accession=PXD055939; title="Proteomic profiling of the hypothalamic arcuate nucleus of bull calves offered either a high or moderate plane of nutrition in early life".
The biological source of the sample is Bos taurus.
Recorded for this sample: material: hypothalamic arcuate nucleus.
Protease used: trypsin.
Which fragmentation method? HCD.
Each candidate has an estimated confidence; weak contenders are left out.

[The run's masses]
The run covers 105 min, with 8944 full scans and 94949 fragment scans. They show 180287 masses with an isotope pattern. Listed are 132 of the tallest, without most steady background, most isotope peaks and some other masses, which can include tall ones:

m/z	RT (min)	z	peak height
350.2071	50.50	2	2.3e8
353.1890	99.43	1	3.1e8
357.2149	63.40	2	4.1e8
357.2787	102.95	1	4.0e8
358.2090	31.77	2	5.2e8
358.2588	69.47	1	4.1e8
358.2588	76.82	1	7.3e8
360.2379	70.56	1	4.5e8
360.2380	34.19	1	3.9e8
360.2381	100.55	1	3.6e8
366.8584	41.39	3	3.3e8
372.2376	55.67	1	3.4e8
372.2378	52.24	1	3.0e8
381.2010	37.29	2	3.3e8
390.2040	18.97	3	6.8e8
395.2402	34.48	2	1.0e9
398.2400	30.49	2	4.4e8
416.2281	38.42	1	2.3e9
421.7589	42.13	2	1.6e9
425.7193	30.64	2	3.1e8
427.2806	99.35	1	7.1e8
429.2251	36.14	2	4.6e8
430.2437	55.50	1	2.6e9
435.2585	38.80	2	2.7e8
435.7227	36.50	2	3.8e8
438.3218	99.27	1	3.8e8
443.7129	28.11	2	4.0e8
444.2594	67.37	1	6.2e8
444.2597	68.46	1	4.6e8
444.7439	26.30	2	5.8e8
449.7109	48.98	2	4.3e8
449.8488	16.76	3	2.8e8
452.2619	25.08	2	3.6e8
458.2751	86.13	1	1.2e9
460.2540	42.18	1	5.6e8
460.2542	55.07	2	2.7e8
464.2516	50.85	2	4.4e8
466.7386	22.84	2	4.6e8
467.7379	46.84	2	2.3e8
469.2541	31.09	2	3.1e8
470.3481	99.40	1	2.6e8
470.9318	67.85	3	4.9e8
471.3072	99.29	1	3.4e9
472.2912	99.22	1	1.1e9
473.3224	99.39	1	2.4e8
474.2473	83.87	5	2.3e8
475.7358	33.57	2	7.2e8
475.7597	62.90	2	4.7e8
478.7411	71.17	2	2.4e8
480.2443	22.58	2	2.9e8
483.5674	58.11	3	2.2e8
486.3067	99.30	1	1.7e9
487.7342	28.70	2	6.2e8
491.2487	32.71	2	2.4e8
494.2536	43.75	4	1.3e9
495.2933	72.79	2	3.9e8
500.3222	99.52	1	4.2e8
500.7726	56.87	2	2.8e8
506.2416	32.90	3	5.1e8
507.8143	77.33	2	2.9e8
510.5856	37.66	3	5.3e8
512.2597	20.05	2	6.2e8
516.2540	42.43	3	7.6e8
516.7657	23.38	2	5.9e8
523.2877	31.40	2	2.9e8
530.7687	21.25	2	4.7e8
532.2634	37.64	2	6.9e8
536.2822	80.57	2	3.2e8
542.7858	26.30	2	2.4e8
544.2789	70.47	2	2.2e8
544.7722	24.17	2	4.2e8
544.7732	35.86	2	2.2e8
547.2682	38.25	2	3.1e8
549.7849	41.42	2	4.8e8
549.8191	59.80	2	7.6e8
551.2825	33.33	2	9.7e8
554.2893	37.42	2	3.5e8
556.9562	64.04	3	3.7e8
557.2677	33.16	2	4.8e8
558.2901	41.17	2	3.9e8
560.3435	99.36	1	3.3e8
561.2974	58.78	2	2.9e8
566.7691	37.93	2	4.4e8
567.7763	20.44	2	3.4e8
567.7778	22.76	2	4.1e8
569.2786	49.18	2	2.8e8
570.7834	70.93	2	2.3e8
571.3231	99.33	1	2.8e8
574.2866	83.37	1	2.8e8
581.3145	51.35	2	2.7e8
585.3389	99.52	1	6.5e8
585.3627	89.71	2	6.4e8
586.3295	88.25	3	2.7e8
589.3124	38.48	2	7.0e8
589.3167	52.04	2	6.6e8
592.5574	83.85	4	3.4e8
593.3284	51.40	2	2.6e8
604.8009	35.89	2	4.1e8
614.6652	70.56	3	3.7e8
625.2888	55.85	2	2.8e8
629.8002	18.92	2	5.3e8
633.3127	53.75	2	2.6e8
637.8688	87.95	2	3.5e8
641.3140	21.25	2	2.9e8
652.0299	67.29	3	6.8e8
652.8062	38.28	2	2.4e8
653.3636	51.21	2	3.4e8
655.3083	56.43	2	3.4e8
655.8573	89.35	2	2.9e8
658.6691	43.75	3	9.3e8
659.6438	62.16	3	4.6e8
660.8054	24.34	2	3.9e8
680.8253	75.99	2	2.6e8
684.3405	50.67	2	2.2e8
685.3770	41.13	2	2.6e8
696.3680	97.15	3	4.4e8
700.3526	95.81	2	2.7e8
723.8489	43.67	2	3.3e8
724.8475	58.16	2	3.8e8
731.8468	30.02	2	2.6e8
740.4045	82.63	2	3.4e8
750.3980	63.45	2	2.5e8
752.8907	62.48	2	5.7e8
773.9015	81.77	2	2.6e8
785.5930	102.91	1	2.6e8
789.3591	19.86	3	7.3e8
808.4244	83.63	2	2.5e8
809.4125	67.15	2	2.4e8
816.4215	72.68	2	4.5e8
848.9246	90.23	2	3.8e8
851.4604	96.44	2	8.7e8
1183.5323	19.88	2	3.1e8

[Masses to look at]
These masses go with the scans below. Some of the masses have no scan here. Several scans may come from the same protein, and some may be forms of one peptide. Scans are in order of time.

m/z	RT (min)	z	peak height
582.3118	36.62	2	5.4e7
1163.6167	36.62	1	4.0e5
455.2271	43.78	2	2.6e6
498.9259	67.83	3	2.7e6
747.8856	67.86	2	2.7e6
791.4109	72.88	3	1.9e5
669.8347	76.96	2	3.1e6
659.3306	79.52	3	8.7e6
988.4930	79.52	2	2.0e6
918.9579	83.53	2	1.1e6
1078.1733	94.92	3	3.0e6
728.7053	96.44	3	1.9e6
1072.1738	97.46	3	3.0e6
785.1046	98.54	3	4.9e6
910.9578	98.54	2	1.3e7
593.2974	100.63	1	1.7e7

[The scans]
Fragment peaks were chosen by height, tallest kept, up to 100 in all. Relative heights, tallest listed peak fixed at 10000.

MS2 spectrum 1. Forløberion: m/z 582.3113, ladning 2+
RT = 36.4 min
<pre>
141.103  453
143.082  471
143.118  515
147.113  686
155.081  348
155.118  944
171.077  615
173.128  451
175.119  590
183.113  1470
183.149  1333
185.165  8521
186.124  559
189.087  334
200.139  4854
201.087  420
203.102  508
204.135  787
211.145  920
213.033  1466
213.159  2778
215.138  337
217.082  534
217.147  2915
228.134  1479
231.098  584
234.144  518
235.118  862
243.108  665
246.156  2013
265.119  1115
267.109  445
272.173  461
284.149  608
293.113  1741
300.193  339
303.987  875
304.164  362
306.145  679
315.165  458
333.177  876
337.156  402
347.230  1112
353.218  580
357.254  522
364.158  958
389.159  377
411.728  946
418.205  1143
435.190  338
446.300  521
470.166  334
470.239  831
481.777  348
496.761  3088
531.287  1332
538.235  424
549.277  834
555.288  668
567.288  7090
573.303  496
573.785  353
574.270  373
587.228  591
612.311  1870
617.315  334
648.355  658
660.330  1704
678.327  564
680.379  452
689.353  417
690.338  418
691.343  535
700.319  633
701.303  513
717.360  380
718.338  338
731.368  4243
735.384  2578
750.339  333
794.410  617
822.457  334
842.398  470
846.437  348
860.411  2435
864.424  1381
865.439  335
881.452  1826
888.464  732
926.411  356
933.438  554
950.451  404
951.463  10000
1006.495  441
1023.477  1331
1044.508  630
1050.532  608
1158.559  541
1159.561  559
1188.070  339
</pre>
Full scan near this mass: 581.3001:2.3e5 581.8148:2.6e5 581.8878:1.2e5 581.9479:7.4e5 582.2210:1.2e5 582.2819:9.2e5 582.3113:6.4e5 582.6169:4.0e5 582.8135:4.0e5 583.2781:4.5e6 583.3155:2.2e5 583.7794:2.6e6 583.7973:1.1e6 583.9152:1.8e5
Likeliest peptide: LVSESSDVLSK (prob. 0.99)
Protein: Keratin, type II cytoskeletal 8 (KRT8, P05786) (or a close relative)
Interpreted peaks: 951.463 -> y9+ | 185.165 -> a2+ | 213.159 -> b2+ | 735.384 -> y7+ | 864.424 -> y8+ | 347.230 -> y3+ | 147.113 -> y1+ | 648.355 -> y6+ | 700.319 -> b7-H2O+ | 1050.532 -> y10+ | 933.438 -> y9-H2O+ | 446.300 -> y4+ | 234.144 -> y2+ | 573.303 -> prec-H2O++ | 846.437 -> y8-H2O+ | 300.193 -> b3+ | 718.338 -> b7+
Another precursor seems to contribute: NLTEQNYSNIPHEGK/3 at m/z 581.95, with 204.135 -> y2+ | 228.134 -> b2+ | 333.177 -> y3+ | 470.239 -> y4+ | 567.288 -> y5+ | 881.452 -> y8+ | 1044.508 -> y9+ | 1158.559 -> y10+

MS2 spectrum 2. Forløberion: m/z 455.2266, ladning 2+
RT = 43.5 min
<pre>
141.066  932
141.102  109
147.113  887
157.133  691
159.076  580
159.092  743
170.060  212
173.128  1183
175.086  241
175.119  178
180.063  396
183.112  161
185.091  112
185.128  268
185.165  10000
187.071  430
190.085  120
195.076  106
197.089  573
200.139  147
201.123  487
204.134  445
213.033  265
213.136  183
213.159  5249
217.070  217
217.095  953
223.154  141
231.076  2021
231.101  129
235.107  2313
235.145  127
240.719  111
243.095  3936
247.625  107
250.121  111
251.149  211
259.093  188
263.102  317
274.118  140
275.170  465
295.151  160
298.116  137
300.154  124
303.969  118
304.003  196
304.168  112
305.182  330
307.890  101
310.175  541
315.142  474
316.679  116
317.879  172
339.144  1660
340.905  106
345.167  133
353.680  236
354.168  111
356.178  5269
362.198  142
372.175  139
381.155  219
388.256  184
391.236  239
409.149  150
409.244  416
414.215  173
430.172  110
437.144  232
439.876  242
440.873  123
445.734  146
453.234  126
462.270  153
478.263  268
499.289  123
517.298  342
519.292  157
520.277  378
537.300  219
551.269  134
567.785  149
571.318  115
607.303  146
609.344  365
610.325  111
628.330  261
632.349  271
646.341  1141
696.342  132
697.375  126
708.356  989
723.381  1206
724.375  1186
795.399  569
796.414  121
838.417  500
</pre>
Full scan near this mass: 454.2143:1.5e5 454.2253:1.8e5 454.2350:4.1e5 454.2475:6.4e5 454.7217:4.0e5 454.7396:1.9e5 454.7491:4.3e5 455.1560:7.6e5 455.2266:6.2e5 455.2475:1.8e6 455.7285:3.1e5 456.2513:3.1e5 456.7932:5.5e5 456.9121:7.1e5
Likeliest peptide: ADWQVYK (prob. 0.90)
Protein: Transcription factor A, mitochondrial (TFAM, Q0II87)
Interpreted peaks: 723.381 -> y5+ | 147.113 -> y1+ | 159.092 -> Imm-W | 159.076 -> a2+ | 310.175 -> y2+ | 187.071 -> b2+ | 409.244 -> y3+ | 520.277 -> y4-NH3+ | 391.236 -> y3-H2O+ | 353.680 -> y5-NH3++ | 537.300 -> y4+ | 519.292 -> y4-H2O+ | 362.198 -> y5++

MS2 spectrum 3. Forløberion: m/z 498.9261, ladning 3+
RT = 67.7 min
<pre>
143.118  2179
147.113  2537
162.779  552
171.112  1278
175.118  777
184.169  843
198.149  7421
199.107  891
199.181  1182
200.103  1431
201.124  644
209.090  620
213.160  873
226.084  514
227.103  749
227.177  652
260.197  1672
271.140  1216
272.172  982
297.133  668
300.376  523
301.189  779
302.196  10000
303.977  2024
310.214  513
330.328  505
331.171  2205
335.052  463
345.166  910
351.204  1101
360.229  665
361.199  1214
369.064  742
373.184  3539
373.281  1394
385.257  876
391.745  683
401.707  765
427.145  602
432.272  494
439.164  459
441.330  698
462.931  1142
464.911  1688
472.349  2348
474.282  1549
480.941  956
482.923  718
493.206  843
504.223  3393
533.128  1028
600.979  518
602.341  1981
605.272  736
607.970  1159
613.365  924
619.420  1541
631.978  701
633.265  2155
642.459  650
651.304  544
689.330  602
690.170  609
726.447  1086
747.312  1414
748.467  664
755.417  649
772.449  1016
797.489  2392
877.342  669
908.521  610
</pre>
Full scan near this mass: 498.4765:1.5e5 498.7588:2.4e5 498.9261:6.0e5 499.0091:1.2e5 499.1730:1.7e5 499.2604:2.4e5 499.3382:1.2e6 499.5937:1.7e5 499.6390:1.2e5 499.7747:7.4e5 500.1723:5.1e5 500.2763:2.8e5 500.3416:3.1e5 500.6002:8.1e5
Likeliest peptide: RTDMENEFVIIK (prob. 0.99)
Protein: Keratin, type II cytoskeletal 8 (KRT8, P05786) (or a close relative)
Interpreted peaks: 373.184 -> b3+ | 504.223 -> b4+ | 147.113 -> y1+ | 472.349 -> y4+ | 633.265 -> b5+ | 260.197 -> y2+ | 619.420 -> y5+ | 747.312 -> b6+ | 373.281 -> y3+ | 605.272 -> a5+ | 360.229 -> internal-FVI | 748.467 -> y6+ | 310.214 -> y5++

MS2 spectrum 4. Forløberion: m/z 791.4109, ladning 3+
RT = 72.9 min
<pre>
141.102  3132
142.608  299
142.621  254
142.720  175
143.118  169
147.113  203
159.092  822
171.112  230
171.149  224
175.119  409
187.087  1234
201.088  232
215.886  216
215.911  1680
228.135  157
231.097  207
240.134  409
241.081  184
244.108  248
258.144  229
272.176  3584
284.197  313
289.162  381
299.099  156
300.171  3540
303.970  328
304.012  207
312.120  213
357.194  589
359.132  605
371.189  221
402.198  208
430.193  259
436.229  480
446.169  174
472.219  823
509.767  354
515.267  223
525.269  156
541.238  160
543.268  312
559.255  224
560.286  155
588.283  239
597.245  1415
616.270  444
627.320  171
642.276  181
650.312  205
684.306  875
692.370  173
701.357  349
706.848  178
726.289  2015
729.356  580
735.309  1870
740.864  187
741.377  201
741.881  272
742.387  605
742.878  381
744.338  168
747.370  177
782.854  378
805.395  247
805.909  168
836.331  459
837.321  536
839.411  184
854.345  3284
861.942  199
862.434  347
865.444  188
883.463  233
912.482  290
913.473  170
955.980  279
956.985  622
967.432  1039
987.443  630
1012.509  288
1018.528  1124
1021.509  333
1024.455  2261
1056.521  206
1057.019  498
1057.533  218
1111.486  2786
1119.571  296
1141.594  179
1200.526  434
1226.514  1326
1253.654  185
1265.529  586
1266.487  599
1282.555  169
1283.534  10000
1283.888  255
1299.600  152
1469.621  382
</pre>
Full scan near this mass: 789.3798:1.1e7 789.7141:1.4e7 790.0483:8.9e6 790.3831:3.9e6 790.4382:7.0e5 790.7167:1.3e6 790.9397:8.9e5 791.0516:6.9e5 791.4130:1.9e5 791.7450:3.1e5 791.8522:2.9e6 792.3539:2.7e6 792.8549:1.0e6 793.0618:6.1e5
Likeliest peptide: EEINRIQEQLTPSQMVSLEK (prob. 0.90)
Protein: Transcription factor A, mitochondrial (TFAM, Q0II87)
Interpreted peaks: 1018.528 -> y9+ | 509.767 -> y9++ | 1119.571 -> y10+ | 1012.509 -> b8+ | 883.463 -> b7+ | 258.144 -> y2-H2O+ | 231.097 -> a2+ | 147.113 -> y1+ | 865.444 -> b7-H2O+ | 1253.654 -> b10+ | 241.081 -> b2-H2O+ | 627.320 -> b10++ | 560.286 -> y10++

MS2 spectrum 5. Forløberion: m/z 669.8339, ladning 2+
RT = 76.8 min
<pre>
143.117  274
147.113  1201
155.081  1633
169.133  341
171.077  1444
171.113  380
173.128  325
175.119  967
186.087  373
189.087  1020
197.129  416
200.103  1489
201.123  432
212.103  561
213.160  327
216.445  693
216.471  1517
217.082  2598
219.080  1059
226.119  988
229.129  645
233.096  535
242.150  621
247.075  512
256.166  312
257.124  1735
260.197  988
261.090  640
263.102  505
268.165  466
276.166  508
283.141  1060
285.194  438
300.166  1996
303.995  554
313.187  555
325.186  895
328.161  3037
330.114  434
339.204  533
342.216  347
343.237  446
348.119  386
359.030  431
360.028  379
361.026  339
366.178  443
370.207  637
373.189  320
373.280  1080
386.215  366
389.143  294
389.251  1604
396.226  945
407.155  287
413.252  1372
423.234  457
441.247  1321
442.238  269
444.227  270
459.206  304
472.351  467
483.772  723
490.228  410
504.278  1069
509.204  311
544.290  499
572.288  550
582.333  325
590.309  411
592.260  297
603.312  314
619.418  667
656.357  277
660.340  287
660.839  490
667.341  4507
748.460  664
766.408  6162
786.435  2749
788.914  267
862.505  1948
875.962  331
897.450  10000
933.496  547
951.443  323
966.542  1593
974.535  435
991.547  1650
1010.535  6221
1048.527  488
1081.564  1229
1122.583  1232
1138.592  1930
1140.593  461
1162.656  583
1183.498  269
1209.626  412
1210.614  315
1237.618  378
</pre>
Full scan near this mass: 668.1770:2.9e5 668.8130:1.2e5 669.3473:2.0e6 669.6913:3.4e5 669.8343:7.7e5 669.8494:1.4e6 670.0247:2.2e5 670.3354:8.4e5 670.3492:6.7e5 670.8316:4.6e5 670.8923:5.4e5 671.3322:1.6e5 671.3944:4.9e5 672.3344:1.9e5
Relative to scan 3, the neutral mass is about 156.10 Da lighter. Recurring here: that scan's y1+, y2+, y3+, y4+, y5+ and y6+. Shifted by that mass: scan 3's b3+ to 217.082 (b2+ here), b4+ to 348.119 (b3+ here).
Likeliest peptide: TDMENEFVIIK (prob. 0.99)
Protein: Keratin, type II cytoskeletal 8 (KRT8, P05786) (or a close relative)
Interpreted peaks: 217.082 -> b2+ | 862.505 -> y7+ | 991.547 -> y8+ | 1122.583 -> y9+ | 147.113 -> y1+ | 373.280 -> y3+ | 189.087 -> a2+ | 260.197 -> y2+ | 619.418 -> y5+ | 748.460 -> y6+ | 472.351 -> y4+ | 330.114 -> b3-H2O+ | 348.119 -> b3+ | 1237.618 -> y10+
Another precursor seems to contribute: GAAGALMVYDITR/2 at m/z 669.35, with 175.119 -> y1+ | 200.103 -> b3+ | 257.124 -> b4+ | 276.166 -> y2+ | 328.161 -> b5+ | 389.251 -> y3+ | 441.247 -> b6+ | 504.278 -> y4+ | 572.288 -> b7+ | 667.341 -> y5+ | 766.408 -> y6+ | 897.450 -> y7+ | 1010.535 -> y8+ | 1081.564 -> y9+ | 1138.592 -> y10+ | 1209.626 -> y11+

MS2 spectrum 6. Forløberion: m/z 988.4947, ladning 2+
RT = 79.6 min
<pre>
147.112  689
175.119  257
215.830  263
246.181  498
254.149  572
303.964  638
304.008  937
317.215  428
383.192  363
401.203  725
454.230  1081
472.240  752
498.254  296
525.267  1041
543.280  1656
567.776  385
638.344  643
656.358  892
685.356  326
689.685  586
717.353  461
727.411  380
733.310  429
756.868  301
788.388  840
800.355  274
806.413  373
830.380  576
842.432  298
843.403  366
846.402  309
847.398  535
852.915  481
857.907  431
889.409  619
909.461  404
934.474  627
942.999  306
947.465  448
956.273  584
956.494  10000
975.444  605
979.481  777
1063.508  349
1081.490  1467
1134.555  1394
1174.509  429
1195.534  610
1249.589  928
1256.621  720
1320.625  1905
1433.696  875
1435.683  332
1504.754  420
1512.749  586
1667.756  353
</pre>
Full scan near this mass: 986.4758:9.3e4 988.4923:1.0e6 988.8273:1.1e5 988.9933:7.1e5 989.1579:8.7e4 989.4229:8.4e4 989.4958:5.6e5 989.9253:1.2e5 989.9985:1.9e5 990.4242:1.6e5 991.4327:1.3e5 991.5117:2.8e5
Likeliest peptide: ASLEAAIADAEQRGEM[Oxidation]AVK (prob. 0.99)
Protein: Keratin, type II cytoskeletal 8 (KRT8, P05786) (or a close relative)
Interpreted peaks: 956.494 -> prec-CH4SO++ | 1320.625 -> y12+ | 543.280 -> b6+ | 1134.555 -> y10+ | 454.230 -> b5-H2O+ | 525.267 -> b6-H2O+ | 1249.589 -> y11+ | 656.358 -> b7+ | 1433.696 -> y13+ | 788.388 -> y15++ | 979.481 -> prec-H2O++ | 472.240 -> b5+ | 401.203 -> b4+ | 1256.621 -> y12-CH4SO+ | 147.112 -> y1+ | 638.344 -> b7-H2O+ | 934.474 -> y8+ | 1512.749 -> b15+ | 830.380 -> b16++ | 254.149 -> b3-H2O+ | 246.181 -> y2+ | 852.915 -> y16++ | 717.353 -> y13++ | 317.215 -> y3+ | 1504.754 -> y14+ | 909.461 -> y17++ | 567.776 -> y10++ | 727.411 -> b8+ | 806.413 -> y7+ | 383.192 -> b4-H2O+ | 1063.508 -> y9+ | 685.356 -> y13-CH4SO++ | 756.868 -> b15++ | 842.432 -> b9+

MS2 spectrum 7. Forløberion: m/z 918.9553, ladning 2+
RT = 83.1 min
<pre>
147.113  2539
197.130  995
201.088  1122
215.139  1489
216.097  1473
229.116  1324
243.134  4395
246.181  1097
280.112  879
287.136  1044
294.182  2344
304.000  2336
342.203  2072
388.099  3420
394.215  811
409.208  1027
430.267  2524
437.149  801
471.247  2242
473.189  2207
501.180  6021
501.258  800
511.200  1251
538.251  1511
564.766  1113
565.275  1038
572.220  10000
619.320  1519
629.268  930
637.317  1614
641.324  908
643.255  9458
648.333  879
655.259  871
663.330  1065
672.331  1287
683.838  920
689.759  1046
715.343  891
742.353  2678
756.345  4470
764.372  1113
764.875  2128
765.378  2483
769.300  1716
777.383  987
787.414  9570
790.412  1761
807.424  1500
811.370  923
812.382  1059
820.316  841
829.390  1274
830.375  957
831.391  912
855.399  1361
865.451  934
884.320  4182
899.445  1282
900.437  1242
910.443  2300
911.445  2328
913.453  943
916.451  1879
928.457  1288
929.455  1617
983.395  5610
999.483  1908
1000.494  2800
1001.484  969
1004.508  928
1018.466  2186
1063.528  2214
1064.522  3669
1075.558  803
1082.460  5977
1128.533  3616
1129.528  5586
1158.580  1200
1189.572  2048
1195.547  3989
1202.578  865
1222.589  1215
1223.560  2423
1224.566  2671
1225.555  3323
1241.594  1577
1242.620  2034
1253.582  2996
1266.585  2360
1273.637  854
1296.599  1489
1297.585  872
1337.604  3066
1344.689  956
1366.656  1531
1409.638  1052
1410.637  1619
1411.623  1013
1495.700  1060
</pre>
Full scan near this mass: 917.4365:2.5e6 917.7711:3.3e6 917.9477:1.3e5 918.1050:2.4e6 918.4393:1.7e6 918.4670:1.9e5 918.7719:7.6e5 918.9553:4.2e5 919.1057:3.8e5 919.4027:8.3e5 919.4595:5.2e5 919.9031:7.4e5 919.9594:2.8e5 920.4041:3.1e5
Likeliest peptide: LEVELGNM[Oxidation]QGLVEDFK (prob. 0.99)
Protein: Keratin, type II cytoskeletal 8 (KRT8, P05786) (or a close relative)
Interpreted peaks: 243.134 -> b2+ | 1253.582 -> y11+ | 147.113 -> y1+ | 294.182 -> y2+ | 910.443 -> prec-NH3++ | 471.247 -> b4+ | 342.203 -> b3+ | 637.317 -> y5+ | 1366.656 -> y12+ | 538.251 -> y4+ | 807.424 -> y7+ | 215.139 -> a2+ | 1495.700 -> y13+ | 409.208 -> y3+ | 683.838 -> y12++
Another precursor seems to contribute: AYHEQLSVAEITNAC[Carbamidomethyl]FEPANQMVK/3 at m/z 917.44, with 246.181 -> y2+ | 619.320 -> y5+ | 629.268 -> b5+ | 742.353 -> b6+ | 787.414 -> y7+ | 916.451 -> y8+ | 928.457 -> b8+ | 999.483 -> b9+ | 1063.528 -> y9+ | 1128.533 -> b10+ | 1223.560 -> y10+

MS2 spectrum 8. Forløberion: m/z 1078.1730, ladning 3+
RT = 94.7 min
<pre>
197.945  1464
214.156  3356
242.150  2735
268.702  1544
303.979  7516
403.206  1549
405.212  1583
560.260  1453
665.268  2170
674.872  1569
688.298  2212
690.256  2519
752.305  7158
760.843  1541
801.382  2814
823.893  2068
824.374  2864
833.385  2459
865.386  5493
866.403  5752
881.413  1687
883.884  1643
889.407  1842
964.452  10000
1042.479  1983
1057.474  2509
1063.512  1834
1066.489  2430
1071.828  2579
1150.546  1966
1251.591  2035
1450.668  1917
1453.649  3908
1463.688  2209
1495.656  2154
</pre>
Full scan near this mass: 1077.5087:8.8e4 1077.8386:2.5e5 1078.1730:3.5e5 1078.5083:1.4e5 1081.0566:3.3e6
Likeliest peptide: QLYEEEIREMQSQISDTSVVLSM[Oxidation]DNNR via the M+2 peak (prob. 0.85)
Protein: a variant or close relative of Keratin, type II cytoskeletal 8 (KRT8, P05786)
Interpreted peaks: 964.452 -> y8+ | 752.305 -> y6+ | 865.386 -> y7+ | 1453.649 -> y13+ | 214.156 -> a2+ | 824.374 -> b13-NH3++ | 801.382 -> y7-CH4SO+ | 242.150 -> b2+ | 1071.828 -> prec-NH3+++ | 688.298 -> y6-CH4SO+ | 665.268 -> y5+ | 823.893 -> b13-H2O++ | 1251.591 -> y11+ | 1150.546 -> y10+ | 1063.512 -> y9+ | 405.212 -> b3+ | 403.206 -> y3+

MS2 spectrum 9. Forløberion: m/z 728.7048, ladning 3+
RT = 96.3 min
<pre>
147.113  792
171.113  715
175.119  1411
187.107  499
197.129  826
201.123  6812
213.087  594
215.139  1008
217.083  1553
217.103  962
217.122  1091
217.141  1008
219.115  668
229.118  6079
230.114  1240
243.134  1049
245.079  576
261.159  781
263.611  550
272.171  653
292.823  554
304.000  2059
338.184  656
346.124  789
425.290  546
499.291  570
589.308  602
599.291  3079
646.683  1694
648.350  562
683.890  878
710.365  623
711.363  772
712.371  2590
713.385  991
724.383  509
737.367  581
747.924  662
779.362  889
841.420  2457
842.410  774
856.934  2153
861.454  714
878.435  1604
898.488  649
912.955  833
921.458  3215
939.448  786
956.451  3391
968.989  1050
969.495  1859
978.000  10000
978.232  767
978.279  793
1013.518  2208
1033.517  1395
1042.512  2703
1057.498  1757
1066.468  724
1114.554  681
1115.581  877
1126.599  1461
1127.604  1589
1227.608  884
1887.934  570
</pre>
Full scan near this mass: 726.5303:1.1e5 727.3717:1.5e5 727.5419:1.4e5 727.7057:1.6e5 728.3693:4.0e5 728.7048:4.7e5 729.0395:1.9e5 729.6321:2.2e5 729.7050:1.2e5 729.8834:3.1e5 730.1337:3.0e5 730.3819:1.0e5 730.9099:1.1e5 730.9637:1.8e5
Likeliest peptide: VELESRLEGLTDEINFYR via the M+1 peak (prob. 0.99)
Protein: Keratin, type II cytoskeletal 8 (KRT8, P05786) (or a close relative)
Interpreted peaks: 978.000 -> y16++ | 201.123 -> a2+ | 229.118 -> b2+ | 956.451 -> y7+ | 921.458 -> y15++ | 599.291 -> y4+ | 1042.512 -> y17++ | 712.371 -> y5+ | 841.420 -> y6+ | 1013.518 -> b9+ | 856.934 -> y14++ | 969.495 -> y16-NH3++ | 1057.498 -> y8+ | 1127.604 -> b10+ iso1 | 217.083 -> internal-ES | 1126.599 -> b10+ | 175.119 -> y1+ | 1033.517 -> y17-H2O++ | 968.989 -> y16-H2O++ | 243.134 -> y3++ | 215.139 -> internal-LT | 1227.608 -> y10+ | 912.955 -> y15-NH3++ | 197.129 -> internal-LT-H2O | 346.124 -> internal-TDE | 171.113 -> internal-GL | 338.184 -> y2+ | 245.079 -> internal-DE

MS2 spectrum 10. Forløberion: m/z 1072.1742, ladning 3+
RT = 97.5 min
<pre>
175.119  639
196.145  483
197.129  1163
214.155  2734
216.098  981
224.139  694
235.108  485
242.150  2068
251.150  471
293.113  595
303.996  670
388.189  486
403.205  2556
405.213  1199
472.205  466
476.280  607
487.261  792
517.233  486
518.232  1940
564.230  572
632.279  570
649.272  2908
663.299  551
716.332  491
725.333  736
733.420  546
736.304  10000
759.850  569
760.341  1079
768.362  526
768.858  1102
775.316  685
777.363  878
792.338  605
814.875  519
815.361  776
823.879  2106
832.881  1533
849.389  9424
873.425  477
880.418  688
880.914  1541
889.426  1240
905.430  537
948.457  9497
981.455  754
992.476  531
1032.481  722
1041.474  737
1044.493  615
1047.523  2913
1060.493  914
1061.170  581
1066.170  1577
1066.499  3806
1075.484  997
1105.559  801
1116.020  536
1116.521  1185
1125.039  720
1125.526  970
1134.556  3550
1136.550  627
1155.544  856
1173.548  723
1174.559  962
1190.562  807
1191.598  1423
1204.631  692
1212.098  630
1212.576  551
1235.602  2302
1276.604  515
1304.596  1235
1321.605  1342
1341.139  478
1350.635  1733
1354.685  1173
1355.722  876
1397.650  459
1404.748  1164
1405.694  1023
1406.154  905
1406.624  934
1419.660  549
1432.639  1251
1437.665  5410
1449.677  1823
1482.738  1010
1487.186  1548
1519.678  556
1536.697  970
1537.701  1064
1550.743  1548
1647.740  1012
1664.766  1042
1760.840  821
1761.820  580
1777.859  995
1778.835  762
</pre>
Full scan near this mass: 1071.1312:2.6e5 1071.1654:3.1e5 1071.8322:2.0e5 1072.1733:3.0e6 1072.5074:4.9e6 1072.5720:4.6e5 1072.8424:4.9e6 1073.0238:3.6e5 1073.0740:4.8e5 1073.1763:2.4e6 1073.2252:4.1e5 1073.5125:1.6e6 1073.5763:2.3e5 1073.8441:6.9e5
Likeliest peptide: QLYEEEIREMQSQISDTSVVLSMDNNR (prob. 0.99)
Protein: a variant or close relative of Keratin, type II cytoskeletal 8 (KRT8, P05786)
Interpreted peaks: 736.304 -> y6+ | 948.457 -> y8+ | 849.389 -> y7+ | 1437.665 -> y13+ | 1066.499 -> prec-NH3+++ | 1134.556 -> y10+ | 1047.523 -> y9+ | 649.272 -> y5+ | 214.155 -> a2+ | 403.205 -> y3+ | 1235.602 -> y11+ | 823.879 -> b13-H2O++ | 242.150 -> b2+ | 518.232 -> y4+ | 1449.677 -> b11+ | 1350.635 -> y12+ | 1066.170 -> prec-H2O+++ | 1487.186 -> y25++ | 1550.743 -> y14+ | 880.914 -> b14-NH3++ | 832.881 -> b13++ | 1321.605 -> b10+ | 1432.639 -> b11-NH3+ | 889.426 -> b14++ | 1304.596 -> b10-NH3+ | 405.213 -> b3+ | 768.858 -> b12++ | 760.341 -> b12-NH3++ | 1537.701 -> b12+ iso1 | 1664.766 -> b13+ | 1647.740 -> b13-NH3+ | 1075.484 -> b18-H2O++ | 1777.859 -> b14+ | 216.098 -> internal-QS | 1125.526 -> b19-NH3++ | 1536.697 -> b12+ | 1174.559 -> b20-H2O++ | 1155.544 -> y20++ | 1760.840 -> b14-NH3+ | 1190.562 -> b9+ | 981.455 -> b16-H2O++ | 725.333 -> b11++ | 1173.548 -> b9-NH3+ | 1125.039 -> b19-H2O++ | 224.139 -> b2-H2O+ | 880.418 -> b14-H2O++ | 775.316 -> b6-NH3+ | 175.119 -> y1+ | 1212.098 -> y21++ | 1044.493 -> b8-NH3+ | 792.338 -> b6+ | 293.113 -> internal-YE | 759.850 -> b12-H2O++ | 1519.678 -> b12-NH3+ | 663.299 -> b5+ | 1419.660 -> y13-H2O+ | 905.430 -> b7+ | 1276.604 -> y22++ | 716.332 -> b11-H2O++ | 388.189 -> b3-NH3+ | 517.233 -> b4-NH3+ | 1341.139 -> y23++ | 1397.650 -> b24-H2O++
Another precursor seems to contribute: YAVDDVQYTDEIASVLTSR/2 at m/z 1073.03, with 235.108 -> b2+ | 476.280 -> y4+ | 564.230 -> b5+ | 733.420 -> y7+ | 1354.685 -> y12+ | 1482.738 -> y13+

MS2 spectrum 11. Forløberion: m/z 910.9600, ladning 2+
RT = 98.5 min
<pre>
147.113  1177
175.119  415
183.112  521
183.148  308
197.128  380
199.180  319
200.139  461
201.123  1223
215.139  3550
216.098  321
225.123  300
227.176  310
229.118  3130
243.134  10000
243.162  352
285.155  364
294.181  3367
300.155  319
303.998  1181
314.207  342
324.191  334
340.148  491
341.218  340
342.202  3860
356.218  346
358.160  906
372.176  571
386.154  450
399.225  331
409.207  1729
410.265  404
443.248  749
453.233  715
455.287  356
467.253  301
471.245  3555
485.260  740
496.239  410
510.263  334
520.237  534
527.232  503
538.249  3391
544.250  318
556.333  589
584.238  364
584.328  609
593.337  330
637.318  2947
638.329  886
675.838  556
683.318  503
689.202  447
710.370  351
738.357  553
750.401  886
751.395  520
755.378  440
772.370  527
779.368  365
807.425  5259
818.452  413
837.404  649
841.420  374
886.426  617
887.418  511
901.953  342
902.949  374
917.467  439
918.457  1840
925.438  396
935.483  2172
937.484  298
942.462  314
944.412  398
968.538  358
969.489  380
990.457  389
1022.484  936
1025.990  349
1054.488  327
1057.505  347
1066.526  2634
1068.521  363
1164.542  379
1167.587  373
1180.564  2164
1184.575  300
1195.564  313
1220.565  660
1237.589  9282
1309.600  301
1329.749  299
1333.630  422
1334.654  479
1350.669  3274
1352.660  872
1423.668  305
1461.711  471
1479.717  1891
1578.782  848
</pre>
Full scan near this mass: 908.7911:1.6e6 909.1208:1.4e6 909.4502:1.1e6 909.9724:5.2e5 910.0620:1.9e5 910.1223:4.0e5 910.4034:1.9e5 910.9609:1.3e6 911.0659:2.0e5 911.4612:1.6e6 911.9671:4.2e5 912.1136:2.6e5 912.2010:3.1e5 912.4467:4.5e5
Against scan 7, this peptide measures about 15.99 Da lighter. Recurring here: scan 7's b3+, b4+, y1+, y2+, y3+, y4+, y5+ and y7+. Moved by the same mass, divided by the ion's charge: scan 7's y11+ to 1237.589, y12+ to 1350.669, y12++ to 675.838, y13+ to 1479.717.
Likeliest peptide: LEVELGNMQGLVEDFK (prob. 0.99)
Protein: Keratin, type II cytoskeletal 8 (KRT8, P05786) (or a close relative)
Interpreted peaks: 243.134 -> b2+ | 1237.589 -> y11+ | 807.425 -> y7+ | 342.202 -> b3+ | 471.245 -> b4+ | 215.139 -> a2+ | 538.249 -> y4+ | 294.181 -> y2+ | 1350.669 -> y12+ | 229.118 -> internal-EV | 637.318 -> y5+ | 1066.526 -> y9+ | 935.483 -> y8+ | 1180.564 -> y10+ | 1479.717 -> y13+ | 918.457 -> y8-NH3+ | 409.207 -> y3+ | 201.123 -> internal-EV-CO | 147.113 -> y1+ | 358.160 -> internal-EVE | 750.401 -> y6+ | 1578.782 -> y14+ | 443.248 -> a4+ | 453.233 -> b4-H2O+ | 1220.565 -> y11-NH3+ | 886.426 -> b8+ | 584.328 -> b5+ | 556.333 -> a5+ | 675.838 -> y12++ | 520.237 -> y4-H2O+ | 340.148 -> internal-EVE-H2O | 1461.711 -> y13-H2O+ | 917.467 -> y8-H2O+ | 285.155 -> internal-LGN | 901.953 -> prec-H2O++ | 314.207 -> a3+ | 324.191 -> b3-H2O+ | 399.225 -> internal-VELG | 1054.488 -> b10-NH3+ | 300.155 -> internal-ELG | 225.123 -> b2-H2O+

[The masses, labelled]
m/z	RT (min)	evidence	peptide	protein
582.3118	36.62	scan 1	LVSESSDVLSK	KRT8 (or a close relative)
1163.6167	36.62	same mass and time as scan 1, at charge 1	LVSESSDVLSK	KRT8 (or a close relative)
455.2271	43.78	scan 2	ADWQVYK	TFAM
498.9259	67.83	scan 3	RTDMENEFVIIK	KRT8 (or a close relative)
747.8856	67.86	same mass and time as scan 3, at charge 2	RTDMENEFVIIK	KRT8 (or a close relative)
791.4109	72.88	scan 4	EEINRIQEQLTPSQMVSLEK	TFAM
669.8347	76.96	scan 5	TDMENEFVIIK	KRT8 (or a close relative)
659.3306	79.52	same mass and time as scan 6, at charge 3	ASLEAAIADAEQRGEM[Oxidation]AVK	KRT8 (or a close relative)
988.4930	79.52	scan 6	ASLEAAIADAEQRGEM[Oxidation]AVK	KRT8 (or a close relative)
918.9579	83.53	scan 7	LEVELGNM[Oxidation]QGLVEDFK	KRT8 (or a close relative)
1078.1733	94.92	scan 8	QLYEEEIREMQSQISDTSVVLSM[Oxidation]DNNR via the M+2 peak	a variant or close relative of KRT8
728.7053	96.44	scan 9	VELESRLEGLTDEINFYR via the M+1 peak	KRT8 (or a close relative)
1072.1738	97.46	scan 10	QLYEEEIREMQSQISDTSVVLSMDNNR	a variant or close relative of KRT8
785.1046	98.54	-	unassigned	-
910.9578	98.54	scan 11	LEVELGNMQGLVEDFK	KRT8 (or a close relative)
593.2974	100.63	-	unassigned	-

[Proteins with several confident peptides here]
- Scans 1, 3, 5, 6, 7, 8, 9, 10 and 11: 7 peptides of Keratin, type II cytoskeletal 8 (KRT8, P05786) or of its close relatives.
- Scans 2 and 4: 2 peptides of Transcription factor A, mitochondrial (TFAM, Q0II87). These scans cover residues 105-131 of its 246 residues.